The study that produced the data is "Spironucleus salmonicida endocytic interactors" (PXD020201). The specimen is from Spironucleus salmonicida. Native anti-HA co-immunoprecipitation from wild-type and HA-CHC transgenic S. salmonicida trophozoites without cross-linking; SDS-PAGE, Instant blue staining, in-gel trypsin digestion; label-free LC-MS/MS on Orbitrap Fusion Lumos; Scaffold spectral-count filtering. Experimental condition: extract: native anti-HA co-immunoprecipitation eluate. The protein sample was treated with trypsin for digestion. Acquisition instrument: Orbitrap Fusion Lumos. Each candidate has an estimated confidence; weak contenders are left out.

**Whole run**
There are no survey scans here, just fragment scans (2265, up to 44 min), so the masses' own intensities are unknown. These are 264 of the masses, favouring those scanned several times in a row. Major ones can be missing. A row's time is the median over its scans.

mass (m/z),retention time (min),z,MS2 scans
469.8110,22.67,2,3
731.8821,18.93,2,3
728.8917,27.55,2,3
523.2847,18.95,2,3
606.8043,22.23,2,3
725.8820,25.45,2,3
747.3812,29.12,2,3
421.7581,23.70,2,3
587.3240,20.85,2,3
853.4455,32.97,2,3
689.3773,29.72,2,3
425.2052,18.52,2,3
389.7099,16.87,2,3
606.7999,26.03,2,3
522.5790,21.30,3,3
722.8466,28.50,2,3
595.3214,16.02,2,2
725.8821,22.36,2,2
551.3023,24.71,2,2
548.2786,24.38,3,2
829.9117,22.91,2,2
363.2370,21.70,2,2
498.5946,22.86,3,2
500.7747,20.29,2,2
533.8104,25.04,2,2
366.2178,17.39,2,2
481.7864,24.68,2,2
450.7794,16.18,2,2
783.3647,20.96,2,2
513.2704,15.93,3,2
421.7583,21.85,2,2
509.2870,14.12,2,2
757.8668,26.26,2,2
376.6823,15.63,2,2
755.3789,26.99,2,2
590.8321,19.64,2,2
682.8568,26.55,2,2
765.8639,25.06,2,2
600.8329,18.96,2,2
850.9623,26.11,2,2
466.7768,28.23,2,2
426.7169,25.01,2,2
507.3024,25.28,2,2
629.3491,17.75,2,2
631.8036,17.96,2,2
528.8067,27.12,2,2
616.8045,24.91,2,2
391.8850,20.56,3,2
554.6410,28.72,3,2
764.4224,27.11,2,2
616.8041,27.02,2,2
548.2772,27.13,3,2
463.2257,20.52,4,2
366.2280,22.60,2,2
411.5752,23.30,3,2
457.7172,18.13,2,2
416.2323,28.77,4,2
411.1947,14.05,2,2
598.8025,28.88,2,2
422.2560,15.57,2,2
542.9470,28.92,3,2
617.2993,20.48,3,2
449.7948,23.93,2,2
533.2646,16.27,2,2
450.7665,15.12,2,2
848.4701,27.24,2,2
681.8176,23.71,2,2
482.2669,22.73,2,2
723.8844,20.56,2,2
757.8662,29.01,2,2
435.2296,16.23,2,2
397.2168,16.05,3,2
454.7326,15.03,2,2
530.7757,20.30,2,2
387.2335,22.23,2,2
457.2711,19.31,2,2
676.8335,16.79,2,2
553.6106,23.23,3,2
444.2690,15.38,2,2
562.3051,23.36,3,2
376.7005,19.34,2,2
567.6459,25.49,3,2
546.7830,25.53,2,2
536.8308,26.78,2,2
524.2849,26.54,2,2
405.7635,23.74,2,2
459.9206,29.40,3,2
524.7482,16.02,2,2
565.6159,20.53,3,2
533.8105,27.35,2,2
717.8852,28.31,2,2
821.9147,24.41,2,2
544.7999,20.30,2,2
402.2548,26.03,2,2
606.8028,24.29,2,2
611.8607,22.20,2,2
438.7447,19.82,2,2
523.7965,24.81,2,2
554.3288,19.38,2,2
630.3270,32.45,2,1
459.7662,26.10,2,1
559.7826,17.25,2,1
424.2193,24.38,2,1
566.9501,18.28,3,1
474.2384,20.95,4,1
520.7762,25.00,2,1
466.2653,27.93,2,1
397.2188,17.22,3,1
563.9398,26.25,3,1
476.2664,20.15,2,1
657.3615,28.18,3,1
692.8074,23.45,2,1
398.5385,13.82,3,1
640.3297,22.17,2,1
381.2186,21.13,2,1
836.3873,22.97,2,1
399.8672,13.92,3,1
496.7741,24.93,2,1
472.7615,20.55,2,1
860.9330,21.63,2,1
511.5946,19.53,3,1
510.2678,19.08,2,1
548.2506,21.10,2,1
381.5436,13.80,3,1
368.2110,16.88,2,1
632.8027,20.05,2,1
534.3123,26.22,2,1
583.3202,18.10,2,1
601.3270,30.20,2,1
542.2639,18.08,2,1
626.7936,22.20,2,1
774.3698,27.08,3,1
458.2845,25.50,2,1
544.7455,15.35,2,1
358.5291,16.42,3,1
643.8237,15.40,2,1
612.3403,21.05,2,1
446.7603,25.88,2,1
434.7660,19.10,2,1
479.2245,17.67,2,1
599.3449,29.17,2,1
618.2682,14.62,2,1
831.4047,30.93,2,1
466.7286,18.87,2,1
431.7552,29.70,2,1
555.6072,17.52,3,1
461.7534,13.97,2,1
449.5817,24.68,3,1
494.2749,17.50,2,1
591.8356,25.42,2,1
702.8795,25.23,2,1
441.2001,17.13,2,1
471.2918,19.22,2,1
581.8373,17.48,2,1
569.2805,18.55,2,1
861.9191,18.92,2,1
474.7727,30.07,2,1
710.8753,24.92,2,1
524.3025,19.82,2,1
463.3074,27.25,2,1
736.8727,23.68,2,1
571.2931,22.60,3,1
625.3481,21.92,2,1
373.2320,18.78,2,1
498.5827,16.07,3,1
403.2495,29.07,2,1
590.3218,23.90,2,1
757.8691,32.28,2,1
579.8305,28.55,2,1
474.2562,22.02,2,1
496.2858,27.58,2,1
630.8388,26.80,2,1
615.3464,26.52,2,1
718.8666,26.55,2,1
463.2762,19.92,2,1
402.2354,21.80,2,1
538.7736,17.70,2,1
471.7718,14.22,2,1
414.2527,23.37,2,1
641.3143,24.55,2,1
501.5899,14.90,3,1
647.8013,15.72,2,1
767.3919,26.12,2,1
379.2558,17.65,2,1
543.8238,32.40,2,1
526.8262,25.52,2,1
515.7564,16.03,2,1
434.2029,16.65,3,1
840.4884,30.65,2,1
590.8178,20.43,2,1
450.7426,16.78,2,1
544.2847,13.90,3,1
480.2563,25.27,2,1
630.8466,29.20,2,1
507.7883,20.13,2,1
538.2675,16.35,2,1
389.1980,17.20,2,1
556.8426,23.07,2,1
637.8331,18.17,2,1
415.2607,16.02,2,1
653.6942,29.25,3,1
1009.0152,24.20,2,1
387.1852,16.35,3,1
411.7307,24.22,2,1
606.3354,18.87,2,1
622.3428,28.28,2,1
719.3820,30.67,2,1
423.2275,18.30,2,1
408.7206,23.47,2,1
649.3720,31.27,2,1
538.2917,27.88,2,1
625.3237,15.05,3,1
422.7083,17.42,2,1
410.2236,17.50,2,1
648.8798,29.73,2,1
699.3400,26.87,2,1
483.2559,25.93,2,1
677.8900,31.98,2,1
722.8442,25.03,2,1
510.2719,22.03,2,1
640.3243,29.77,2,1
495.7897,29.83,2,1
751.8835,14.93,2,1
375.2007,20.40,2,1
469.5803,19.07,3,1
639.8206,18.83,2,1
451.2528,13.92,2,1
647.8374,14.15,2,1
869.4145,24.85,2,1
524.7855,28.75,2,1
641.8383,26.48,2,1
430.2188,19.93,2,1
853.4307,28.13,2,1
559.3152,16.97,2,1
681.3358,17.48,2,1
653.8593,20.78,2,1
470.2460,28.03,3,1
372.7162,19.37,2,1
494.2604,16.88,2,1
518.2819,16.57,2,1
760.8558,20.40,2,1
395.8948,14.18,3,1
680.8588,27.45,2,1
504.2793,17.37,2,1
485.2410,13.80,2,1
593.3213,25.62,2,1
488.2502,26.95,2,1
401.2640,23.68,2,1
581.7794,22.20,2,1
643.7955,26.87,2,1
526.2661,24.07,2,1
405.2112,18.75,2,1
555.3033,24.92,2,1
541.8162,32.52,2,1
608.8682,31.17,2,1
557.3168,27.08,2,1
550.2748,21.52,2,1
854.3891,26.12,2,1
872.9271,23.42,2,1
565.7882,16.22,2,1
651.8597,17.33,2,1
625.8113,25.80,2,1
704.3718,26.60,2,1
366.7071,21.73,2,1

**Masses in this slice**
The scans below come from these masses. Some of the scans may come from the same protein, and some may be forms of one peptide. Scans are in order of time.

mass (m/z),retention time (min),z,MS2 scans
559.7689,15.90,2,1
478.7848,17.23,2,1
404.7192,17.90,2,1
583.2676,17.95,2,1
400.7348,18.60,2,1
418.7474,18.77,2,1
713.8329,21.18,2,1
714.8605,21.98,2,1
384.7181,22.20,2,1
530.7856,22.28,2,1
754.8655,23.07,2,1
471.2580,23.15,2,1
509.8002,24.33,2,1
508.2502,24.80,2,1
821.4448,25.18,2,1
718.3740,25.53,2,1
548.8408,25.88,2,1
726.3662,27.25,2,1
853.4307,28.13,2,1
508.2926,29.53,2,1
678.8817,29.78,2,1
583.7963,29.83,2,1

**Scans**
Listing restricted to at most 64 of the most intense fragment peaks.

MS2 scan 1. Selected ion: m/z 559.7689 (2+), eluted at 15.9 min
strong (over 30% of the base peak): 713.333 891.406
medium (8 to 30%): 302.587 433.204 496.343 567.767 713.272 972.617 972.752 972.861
Assigned peaks:
433.204 → y3
891.406 → y7
Leading candidate: VQDETLEER (prob. 0.65)
Source protein: Uncharacterized protein (SS50377_18679, V6LBK3), if the peptide is right

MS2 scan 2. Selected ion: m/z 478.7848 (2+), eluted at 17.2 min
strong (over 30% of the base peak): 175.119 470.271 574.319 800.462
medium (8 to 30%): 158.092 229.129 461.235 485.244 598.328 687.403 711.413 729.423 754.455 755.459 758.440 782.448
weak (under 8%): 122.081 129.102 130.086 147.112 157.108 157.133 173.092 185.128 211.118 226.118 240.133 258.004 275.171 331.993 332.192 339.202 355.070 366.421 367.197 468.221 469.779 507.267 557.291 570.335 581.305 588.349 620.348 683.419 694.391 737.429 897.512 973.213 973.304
Assigned peaks:
175.119 → y1
729.423 → y6
800.462 → y7
485.244 → b4
598.328 → b5
711.413 → b6
782.448 → b7
157.108 → y1-H2O
158.092 → y1-NH3
229.129 → y2-NH3
211.118 → b2-NH3
468.221 → b4-NH3
581.305 → b5-NH3
694.391 → b6-NH3
570.335 → a5
683.419 → a6
754.455 → a7
469.779 → p-H2O++
470.271 → p-NH3++
157.133 → int(LA-CO)
185.128 → int(LA)
Leading candidate: RAQELLAR (prob. 0.99)
Source protein: Uncharacterized protein (SS50377_18679, V6LBK3)
Apparently also in the isolation window: EAAIIEGQK, 2+, precursor 479.76. Ions: y1 147.112, y2 275.171, y3 332.192, y4 461.235, y5 574.319, y6 687.403, y7 758.440

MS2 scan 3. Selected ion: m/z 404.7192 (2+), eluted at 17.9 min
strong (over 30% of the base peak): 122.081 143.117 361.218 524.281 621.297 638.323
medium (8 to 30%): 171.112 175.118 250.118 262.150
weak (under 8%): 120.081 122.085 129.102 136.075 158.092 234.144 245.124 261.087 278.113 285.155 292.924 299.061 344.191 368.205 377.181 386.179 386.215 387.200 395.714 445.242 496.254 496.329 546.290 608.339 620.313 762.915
Assigned peaks:
175.118 → y1
262.150 → y2
361.218 → y3
524.281 → y4
638.323 → y5
171.112 → b2
285.155 → b3
158.092 → y1-NH3
245.124 → y2-NH3
344.191 → y3-NH3
620.313 → y5-H2O
621.297 → y5-NH3
143.117 → a2
395.714 → p-H2O++
250.118 → int(NY-CO)
278.113 → int(NY)
377.181 → int(NYV)
136.075 → Y immonium
Leading candidate: GLNYVSR (prob. 0.99)
Source protein: Uncharacterized protein (SS50377_18679, V6LBK3)

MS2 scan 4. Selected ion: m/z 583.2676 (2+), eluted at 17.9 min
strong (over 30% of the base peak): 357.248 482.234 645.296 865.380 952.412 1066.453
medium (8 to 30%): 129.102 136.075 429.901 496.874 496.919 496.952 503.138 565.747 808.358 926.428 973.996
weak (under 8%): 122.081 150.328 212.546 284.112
Assigned peaks:
482.234 → y4
645.296 → y5
808.358 → y6
865.380 → y7
952.412 → y8
1066.453 → y9
136.075 → Y immonium
Leading candidate: VNSGYYGSYR (prob. 0.99)
Source protein: Bromo domain-containing protein (SS50377_18717, V6LBN1)

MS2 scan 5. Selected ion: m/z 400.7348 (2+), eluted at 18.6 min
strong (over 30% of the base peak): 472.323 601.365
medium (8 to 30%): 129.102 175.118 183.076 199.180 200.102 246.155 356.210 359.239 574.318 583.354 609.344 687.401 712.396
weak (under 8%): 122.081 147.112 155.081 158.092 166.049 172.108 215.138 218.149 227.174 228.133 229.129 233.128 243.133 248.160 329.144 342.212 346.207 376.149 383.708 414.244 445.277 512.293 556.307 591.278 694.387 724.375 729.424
Compared with scan 2, the neutral mass is about 156.10 Da lighter. Shared peaks include scan 2's y1 and y6. Shifted by that mass: scan 2's b4 to 329.144 (b3 here).
Assigned peaks:
175.118 → y1
246.155 → y2
359.239 → y3
472.323 → y4
601.365 → y5
729.424 → y6
200.102 → b2
329.144 → b3
158.092 → y1-NH3
229.129 → y2-NH3
342.212 → y3-NH3
583.354 → y5-H2O
712.396 → y6-NH3
356.210 → y6-H2O++
183.076 → b2-NH3
172.108 → a2
199.180 → int(LL-CO)
215.138 → int(EL-CO)
227.174 → int(LL)
243.133 → int(EL)
Leading candidate: AQELLAR (prob. 0.99)
Source protein: Uncharacterized protein (SS50377_18679, V6LBK3)
Apparently also in the isolation window: SKPYDPLSHR, 3+, precursor 400.54. Ions: y4 512.293, b5 591.278, y5 609.344, y6 724.375

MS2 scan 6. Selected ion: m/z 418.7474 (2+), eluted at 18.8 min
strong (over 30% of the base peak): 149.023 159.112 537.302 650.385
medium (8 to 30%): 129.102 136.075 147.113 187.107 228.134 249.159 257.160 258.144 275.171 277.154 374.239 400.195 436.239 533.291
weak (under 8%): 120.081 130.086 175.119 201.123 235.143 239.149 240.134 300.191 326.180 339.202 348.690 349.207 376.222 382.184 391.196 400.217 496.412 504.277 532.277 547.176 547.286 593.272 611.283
Assigned peaks:
147.113 → y1
275.171 → y2
374.239 → y3
537.302 → y4
650.385 → y5
187.107 → b2
300.191 → b3
129.102 → y1-H2O
130.086 → y1-NH3
257.160 → y2-H2O
258.144 → y2-NH3
159.112 → a2
228.134 → int(VQ)
249.159 → int(IY-CO)
277.154 → int(IY)
376.222 → int(VIY)
391.196 → int(YVQ)
504.277 → int(IYVQ)
136.075 → Y immonium
Leading candidate: SVIYVQK (prob. 0.99)
Source protein: Beta adaptin (SS50377_16525, V6LGQ5)
Apparently also in the isolation window: SM(ox)KTFIPSTTK, 3+, precursor 419.56. Ions: y3 349.207, y4 436.239, y5 533.291, b5 611.283

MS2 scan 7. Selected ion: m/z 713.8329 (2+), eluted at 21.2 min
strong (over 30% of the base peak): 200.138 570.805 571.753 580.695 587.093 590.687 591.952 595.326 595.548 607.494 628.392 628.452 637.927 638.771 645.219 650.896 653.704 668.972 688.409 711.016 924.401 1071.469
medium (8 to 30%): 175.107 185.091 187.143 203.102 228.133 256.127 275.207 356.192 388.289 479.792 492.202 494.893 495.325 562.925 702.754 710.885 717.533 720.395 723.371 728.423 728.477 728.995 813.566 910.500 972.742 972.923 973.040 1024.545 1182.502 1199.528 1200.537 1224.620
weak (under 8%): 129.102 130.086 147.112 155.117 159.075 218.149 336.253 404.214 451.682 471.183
Assigned peaks:
147.112 → y1
404.214 → y3
924.401 → y8
1071.469 → y9
1199.528 → y10
228.133 → b2
356.192 → b3
129.102 → y1-H2O
130.086 → y1-NH3
1182.502 → y10-NH3
200.138 → a2
1200.537 → y10 M+1
Leading candidate: NIQFGNEGYQEK (prob. 0.90)
Source protein: Bromo domain-containing protein (SS50377_18717, V6LBN1)

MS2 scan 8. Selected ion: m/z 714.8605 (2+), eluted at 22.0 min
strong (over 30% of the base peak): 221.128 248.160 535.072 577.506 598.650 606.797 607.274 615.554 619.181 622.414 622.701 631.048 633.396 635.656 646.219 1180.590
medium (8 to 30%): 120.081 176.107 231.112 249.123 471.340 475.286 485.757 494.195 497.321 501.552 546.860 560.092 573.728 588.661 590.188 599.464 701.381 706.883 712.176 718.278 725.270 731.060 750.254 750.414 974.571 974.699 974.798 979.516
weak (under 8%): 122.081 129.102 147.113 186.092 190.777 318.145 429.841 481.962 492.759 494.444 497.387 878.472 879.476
Assigned peaks:
147.113 → y1
248.160 → y2
475.286 → y4
750.414 → y6
878.472 → y7
979.516 → y8
1180.590 → y10
249.123 → b2
129.102 → y1-H2O
231.112 → b2-H2O
318.145 → b3-H2O
221.128 → a2
120.081 → F immonium
879.476 → y7 M+1
Leading candidate: FTSNTQQFNITK (prob. 0.99)
Source protein: Uncharacterized protein (SS50377_18679, V6LBK3)

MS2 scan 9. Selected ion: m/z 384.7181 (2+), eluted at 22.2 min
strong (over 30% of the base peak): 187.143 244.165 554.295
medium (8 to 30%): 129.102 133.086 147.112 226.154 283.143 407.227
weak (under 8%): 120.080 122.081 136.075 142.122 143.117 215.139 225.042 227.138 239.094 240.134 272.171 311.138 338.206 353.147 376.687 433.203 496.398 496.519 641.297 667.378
Assigned peaks: no assignments
Leading candidate: no reliable match

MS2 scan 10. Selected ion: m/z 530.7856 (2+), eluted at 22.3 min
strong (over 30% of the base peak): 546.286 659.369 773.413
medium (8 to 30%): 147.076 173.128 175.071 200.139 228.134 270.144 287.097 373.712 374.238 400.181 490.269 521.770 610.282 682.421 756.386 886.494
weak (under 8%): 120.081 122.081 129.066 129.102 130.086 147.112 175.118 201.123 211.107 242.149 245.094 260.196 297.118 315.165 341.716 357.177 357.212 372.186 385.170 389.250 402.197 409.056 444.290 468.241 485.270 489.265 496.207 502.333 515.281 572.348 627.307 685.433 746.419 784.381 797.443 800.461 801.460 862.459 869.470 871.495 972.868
Assigned peaks:
147.112 → y1
260.196 → y2
374.238 → y3
489.265 → y4
546.286 → y5
659.369 → y6
773.413 → y7
886.494 → y8
175.071 → b2
402.197 → b4
515.281 → b5
129.102 → y1-H2O
130.086 → y1-NH3
357.212 → y3-NH3
756.386 → y7-NH3
869.470 → y8-NH3
270.144 → b3-H2O
385.170 → b4-NH3
147.076 → a2
173.128 → int(SI-CO)
200.139 → int(IN-CO)
201.123 → int(SI)
228.134 → int(IN)
287.097 → int(GDN)
315.165 → int(SIN)
400.181 → int(NLGD)
Leading candidate: SSINLGDNLK (prob. 0.99)
Source protein: Uncharacterized protein (SS50377_27116, A0A9P8LM04)

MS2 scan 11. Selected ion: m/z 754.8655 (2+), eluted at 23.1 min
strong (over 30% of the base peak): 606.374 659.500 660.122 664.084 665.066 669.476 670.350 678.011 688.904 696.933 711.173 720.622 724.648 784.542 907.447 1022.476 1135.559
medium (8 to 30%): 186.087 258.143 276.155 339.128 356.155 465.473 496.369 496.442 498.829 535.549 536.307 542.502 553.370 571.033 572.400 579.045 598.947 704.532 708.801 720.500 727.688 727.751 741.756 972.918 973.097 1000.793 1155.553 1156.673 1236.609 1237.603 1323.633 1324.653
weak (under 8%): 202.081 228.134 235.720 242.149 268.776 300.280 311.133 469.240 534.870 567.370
Assigned peaks:
276.155 → y2
536.307 → y4
907.447 → y7
1022.476 → y8
1135.559 → y9
1236.609 → y10
1323.633 → y11
186.087 → b2
258.143 → y2-H2O
356.155 → b4-H2O
469.240 → b5-H2O
1237.603 → y10 M+1
Leading candidate: ANSTLDNEQFLEK (prob. 0.99)
Source protein: Uncharacterized protein (SS50377_18679, V6LBK3)

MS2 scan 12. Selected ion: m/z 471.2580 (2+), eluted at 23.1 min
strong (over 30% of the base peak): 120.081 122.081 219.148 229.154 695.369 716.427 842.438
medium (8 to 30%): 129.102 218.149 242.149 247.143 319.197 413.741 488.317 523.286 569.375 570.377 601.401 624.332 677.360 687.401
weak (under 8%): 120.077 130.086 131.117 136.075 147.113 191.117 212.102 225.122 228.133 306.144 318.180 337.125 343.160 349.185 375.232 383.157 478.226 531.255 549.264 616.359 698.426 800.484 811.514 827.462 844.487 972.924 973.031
Assigned peaks:
147.113 → y1
218.149 → y2
319.197 → y3
523.286 → y5
624.332 → y6
695.369 → y7
842.438 → y8
247.143 → b2
318.180 → b3
129.102 → y1-H2O
130.086 → y1-NH3
225.122 → y4-NH3++
677.360 → y7-H2O
219.148 → a2
306.144 → int(TGF)
120.081 → F immonium
Leading candidate: VFATGFTAK (prob. 0.99)
Source protein: Ribosomal protein S3a (SS50377_11119, V6M581)

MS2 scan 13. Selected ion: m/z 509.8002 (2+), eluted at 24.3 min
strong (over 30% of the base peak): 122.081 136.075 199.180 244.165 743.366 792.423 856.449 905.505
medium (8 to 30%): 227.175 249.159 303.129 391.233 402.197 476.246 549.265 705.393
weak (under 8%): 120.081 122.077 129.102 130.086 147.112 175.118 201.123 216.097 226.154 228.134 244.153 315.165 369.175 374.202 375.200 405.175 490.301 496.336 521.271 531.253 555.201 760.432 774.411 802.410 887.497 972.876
Assigned peaks:
147.112 → y1
244.165 → y2
391.233 → y3
490.301 → y4
705.393 → y6
792.423 → y7
905.505 → y8
227.175 → b2
129.102 → y1-H2O
130.086 → y1-NH3
226.154 → y2-H2O
374.202 → y3-NH3
774.411 → y7-H2O
887.497 → y8-H2O
199.180 → a2
201.123 → int(LS)
216.097 → int(SQ)
228.134 → int(QV)
303.129 → int(SSQ)
315.165 → int(SQV)
375.200 → int(QVF)
402.197 → int(SSQV)
120.081 → F immonium
Leading candidate: ILSSQVFPK (prob. 0.99)
Source protein: Bromo domain-containing protein (SS50377_18717, V6LBN1)

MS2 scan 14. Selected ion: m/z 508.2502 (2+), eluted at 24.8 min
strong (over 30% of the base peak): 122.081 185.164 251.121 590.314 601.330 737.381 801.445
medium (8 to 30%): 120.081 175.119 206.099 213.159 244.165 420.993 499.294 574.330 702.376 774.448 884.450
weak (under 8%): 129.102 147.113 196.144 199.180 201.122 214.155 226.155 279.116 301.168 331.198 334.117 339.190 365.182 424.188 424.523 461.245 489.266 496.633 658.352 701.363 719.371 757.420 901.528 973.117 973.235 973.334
Assigned peaks:
147.113 → y1
244.165 → y2
331.198 → y3
489.266 → y5
590.314 → y6
737.381 → y7
884.450 → y8
279.116 → b2
129.102 → y1-H2O
226.155 → y2-H2O
719.371 → y7-H2O
251.121 → a2
120.081 → F immonium
Leading candidate: MFFTASSPK (prob. 0.99)
Source protein: DNA topoisomerase 2 (SS50377_13891, V6LMQ8)

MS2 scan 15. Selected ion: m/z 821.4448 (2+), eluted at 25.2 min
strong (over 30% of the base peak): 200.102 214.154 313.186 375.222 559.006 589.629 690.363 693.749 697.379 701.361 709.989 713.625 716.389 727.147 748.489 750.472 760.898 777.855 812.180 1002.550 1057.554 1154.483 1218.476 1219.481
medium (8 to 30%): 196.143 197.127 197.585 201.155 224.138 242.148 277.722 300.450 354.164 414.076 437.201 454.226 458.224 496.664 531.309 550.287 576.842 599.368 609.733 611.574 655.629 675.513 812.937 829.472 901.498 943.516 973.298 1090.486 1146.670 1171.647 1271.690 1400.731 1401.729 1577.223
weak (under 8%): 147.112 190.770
Assigned peaks:
147.112 → y1
375.222 → y3
531.309 → y5
716.389 → y7
829.472 → y8
943.516 → y9
1057.554 → y10
1271.690 → y12
1400.731 → y13
242.148 → b2
224.138 → b2-H2O
354.164 → b3-NH3
454.226 → b4-H2O
214.154 → a2
458.224 → int(ETLN)
1401.729 → y13 M+1
Leading candidate: QIETLNNIGQGVVEK (prob. 0.99)
Source protein: Uncharacterized protein (SS50377_18679, V6LBK3)

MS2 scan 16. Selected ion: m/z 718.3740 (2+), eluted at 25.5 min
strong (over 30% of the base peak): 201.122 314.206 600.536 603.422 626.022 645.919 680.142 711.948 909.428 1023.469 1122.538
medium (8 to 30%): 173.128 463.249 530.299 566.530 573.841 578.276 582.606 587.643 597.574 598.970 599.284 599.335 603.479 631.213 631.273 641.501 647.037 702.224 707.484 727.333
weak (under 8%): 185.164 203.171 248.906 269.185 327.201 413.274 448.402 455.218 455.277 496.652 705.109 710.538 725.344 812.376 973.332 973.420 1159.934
Assigned peaks:
463.249 → y4
578.276 → y5
725.344 → y6
812.376 → y7
909.428 → y8
455.218 → y8++
1023.469 → y9
1122.538 → y10
201.122 → b2
314.206 → b3
413.274 → b4
173.128 → a2
327.201 → int(IVN)
Leading candidate: SLIVNPSFDSQTK (prob. 0.99)
Source protein: DNA topoisomerase 2 (SS50377_13891, V6LMQ8)

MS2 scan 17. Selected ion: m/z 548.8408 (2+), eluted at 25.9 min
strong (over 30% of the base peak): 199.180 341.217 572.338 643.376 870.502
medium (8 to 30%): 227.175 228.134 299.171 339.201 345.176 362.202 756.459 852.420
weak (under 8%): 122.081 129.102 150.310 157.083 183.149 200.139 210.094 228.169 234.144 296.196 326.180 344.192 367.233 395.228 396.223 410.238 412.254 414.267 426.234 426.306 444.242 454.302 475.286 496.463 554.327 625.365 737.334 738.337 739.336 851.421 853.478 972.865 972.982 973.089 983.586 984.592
Assigned peaks:
234.144 → y2
362.202 → y3
475.286 → y4
572.338 → y5
643.376 → y6
756.459 → y7
870.502 → y8
983.586 → y9
227.175 → b2
341.217 → b3
454.302 → b4
129.102 → y1-H2O
344.192 → y3-H2O
345.176 → y3-NH3
554.327 → y5-H2O
625.365 → y6-H2O
853.478 → y8-NH3
199.180 → a2
426.306 → a4
200.139 → int(IN-CO)
228.134 → int(IN)
299.171 → int(NLA)
339.201 → int(PIQ)
396.223 → int(NLAP)
410.238 → int(APIQ)
412.254 → int(INLA)
426.234 → int(PIQS)
984.592 → y9 M+1
Leading candidate: IINLAPIQSK (prob. 0.99)
Source protein: Uncharacterized protein (SS50377_18679, V6LBK3)

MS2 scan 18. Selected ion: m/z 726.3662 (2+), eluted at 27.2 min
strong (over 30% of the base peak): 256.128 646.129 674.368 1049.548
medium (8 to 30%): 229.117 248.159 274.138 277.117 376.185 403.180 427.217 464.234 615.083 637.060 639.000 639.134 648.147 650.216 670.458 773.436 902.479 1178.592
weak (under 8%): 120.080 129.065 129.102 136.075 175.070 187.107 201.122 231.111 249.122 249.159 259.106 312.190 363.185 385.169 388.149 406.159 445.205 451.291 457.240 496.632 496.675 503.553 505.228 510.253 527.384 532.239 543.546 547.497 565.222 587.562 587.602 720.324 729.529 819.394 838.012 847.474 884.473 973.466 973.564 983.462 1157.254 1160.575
Assigned peaks:
248.159 → y2
363.185 → y3
464.234 → y4
674.368 → y6
773.436 → y7
902.479 → y8
1049.548 → y9
1178.592 → y10
175.070 → b2
274.138 → b3
403.180 → b4
129.102 → y1-H2O
884.473 → y8-H2O
1160.575 → y10-H2O
256.128 → b3-H2O
385.169 → b4-H2O
532.239 → b5-H2O
187.107 → int(SV)
201.122 → int(VE-CO)
229.117 → int(VE)
249.122 → int(EF-CO)
259.106 → int(EF-H2O)
277.117 → int(EF)
312.190 → int(PIT)
376.185 → int(VEF)
388.149 → int(EFE-H2O)
406.159 → int(EFE)
427.217 → int(PITD)
505.228 → int(VEFE)
120.080 → F immonium
Leading candidate: SSVEFEVPITDTK (prob. 0.99)
Source protein: Uncharacterized protein (SS50377_18679, V6LBK3)

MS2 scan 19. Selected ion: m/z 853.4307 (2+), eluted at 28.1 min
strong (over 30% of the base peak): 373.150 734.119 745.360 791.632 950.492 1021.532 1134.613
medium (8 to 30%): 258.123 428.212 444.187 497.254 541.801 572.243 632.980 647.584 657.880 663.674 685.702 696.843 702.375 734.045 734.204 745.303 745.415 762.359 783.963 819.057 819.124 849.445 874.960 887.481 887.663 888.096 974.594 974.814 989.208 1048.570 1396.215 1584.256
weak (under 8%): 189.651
Assigned peaks:
702.375 → y6
849.445 → y7
950.492 → y8
1021.532 → y9
1134.613 → y10
258.123 → b2
373.150 → b3
444.187 → b4
572.243 → b5
428.212 → int(DAQL)
Leading candidate: AWDAQLATFTTQQPK (prob. 0.99)
Source protein: Uncharacterized protein (SS50377_18679, V6LBK3)

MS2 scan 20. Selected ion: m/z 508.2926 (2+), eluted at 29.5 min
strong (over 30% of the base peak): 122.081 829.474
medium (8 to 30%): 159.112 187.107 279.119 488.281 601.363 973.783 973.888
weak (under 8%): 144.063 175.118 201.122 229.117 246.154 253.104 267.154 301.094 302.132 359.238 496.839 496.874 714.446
Assigned peaks:
175.118 → y1
246.154 → y2
359.238 → y3
488.281 → y4
601.363 → y5
714.446 → y6
829.474 → y7
187.107 → b2
302.132 → b3
159.112 → a2
201.122 → int(DL-CO)
229.117 → int(DL)
Leading candidate: SVDLLEIAR (prob. 0.99)
Source protein: 26S protease regulatory subunit 8 (SS50377_15189, V6LK21)

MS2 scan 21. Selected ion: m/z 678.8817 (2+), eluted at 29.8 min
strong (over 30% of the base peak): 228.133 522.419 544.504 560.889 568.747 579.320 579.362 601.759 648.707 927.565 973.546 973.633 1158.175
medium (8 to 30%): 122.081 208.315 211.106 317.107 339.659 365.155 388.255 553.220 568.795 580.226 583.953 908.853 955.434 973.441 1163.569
Assigned peaks:
388.255 → y3
927.565 → y8
228.133 → b2
211.106 → b2-NH3
Leading candidate: INDSPVMLVQIK (prob. 0.90)
Source protein: Beta adaptin (SS50377_16525, V6LGQ5)

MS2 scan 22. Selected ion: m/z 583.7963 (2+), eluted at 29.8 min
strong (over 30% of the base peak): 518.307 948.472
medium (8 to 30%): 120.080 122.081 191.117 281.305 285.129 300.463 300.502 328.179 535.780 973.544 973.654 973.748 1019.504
Assigned peaks:
518.307 → y4
948.472 → y8
1019.504 → y9
191.117 → a2
120.080 → F immonium
Leading candidate: FASDLDPFVR (prob. 0.90)
Source protein: Beta adaptin (SS50377_16525, V6LGQ5)

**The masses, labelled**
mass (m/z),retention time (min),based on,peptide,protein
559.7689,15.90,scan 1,VQDETLEER (uncertain),"Uncharacterized protein (V6LBK3), if the peptide is right"
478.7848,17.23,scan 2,RAQELLAR,Uncharacterized protein (V6LBK3)
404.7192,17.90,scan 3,GLNYVSR,Uncharacterized protein (V6LBK3)
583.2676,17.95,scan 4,VNSGYYGSYR,Bromo domain-containing protein (V6LBN1)
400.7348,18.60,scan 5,AQELLAR,Uncharacterized protein (V6LBK3)
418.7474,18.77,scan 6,SVIYVQK,Beta adaptin (V6LGQ5)
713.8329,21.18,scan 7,NIQFGNEGYQEK,Bromo domain-containing protein (V6LBN1)
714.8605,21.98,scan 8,FTSNTQQFNITK,Uncharacterized protein (V6LBK3)
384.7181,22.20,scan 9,unassigned,-
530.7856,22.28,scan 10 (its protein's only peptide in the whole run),SSINLGDNLK,Uncharacterized protein (A0A9P8LM04) (rests on one peptide)
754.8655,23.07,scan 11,ANSTLDNEQFLEK,Uncharacterized protein (V6LBK3)
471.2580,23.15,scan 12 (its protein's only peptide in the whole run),VFATGFTAK,Ribosomal protein S3a (V6M581) (rests on one peptide)
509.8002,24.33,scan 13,ILSSQVFPK,Bromo domain-containing protein (V6LBN1)
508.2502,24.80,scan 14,MFFTASSPK,DNA topoisomerase 2 (V6LMQ8)
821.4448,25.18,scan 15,QIETLNNIGQGVVEK,Uncharacterized protein (V6LBK3)
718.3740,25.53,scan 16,SLIVNPSFDSQTK,DNA topoisomerase 2 (V6LMQ8)
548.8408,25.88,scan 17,IINLAPIQSK,Uncharacterized protein (V6LBK3)
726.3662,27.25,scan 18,SSVEFEVPITDTK,Uncharacterized protein (V6LBK3)
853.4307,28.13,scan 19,AWDAQLATFTTQQPK,Uncharacterized protein (V6LBK3)
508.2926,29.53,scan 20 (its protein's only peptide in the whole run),SVDLLEIAR,26S protease regulatory subunit 8 (V6LK21) (rests on one peptide)
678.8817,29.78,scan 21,INDSPVMLVQIK,Beta adaptin (V6LGQ5)
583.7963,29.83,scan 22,FASDLDPFVR,Beta adaptin (V6LGQ5)

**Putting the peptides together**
- Scans 2, 3, 5, 8, 11, 15, 17, 18 and 19: 9 peptides of Uncharacterized protein (SS50377_18679, V6LBK3). These scans cover residues 18-25, 29-43, 337-348, 495-509, 894-906, 1023-1032, 1202-1214 and 1729-1735 of its 1743 residues. Scan 1 may belong here too.
- Scans 4, 7 and 13: 3 peptides of Bromo domain-containing protein (SS50377_18717, V6LBN1). These scans cover residues 64-72, 800-811 and 1482-1491 of its 1610 residues.
- Scans 6, 21 and 22: 3 peptides of Beta adaptin (SS50377_16525, V6LGQ5). These scans cover residues 123-132, 531-537 and 737-748 of its 979 residues.
- Scans 14 and 16: 2 peptides of DNA topoisomerase 2 (SS50377_13891, V6LMQ8). These scans cover residues 250-258 and 376-388 of its 1375 residues.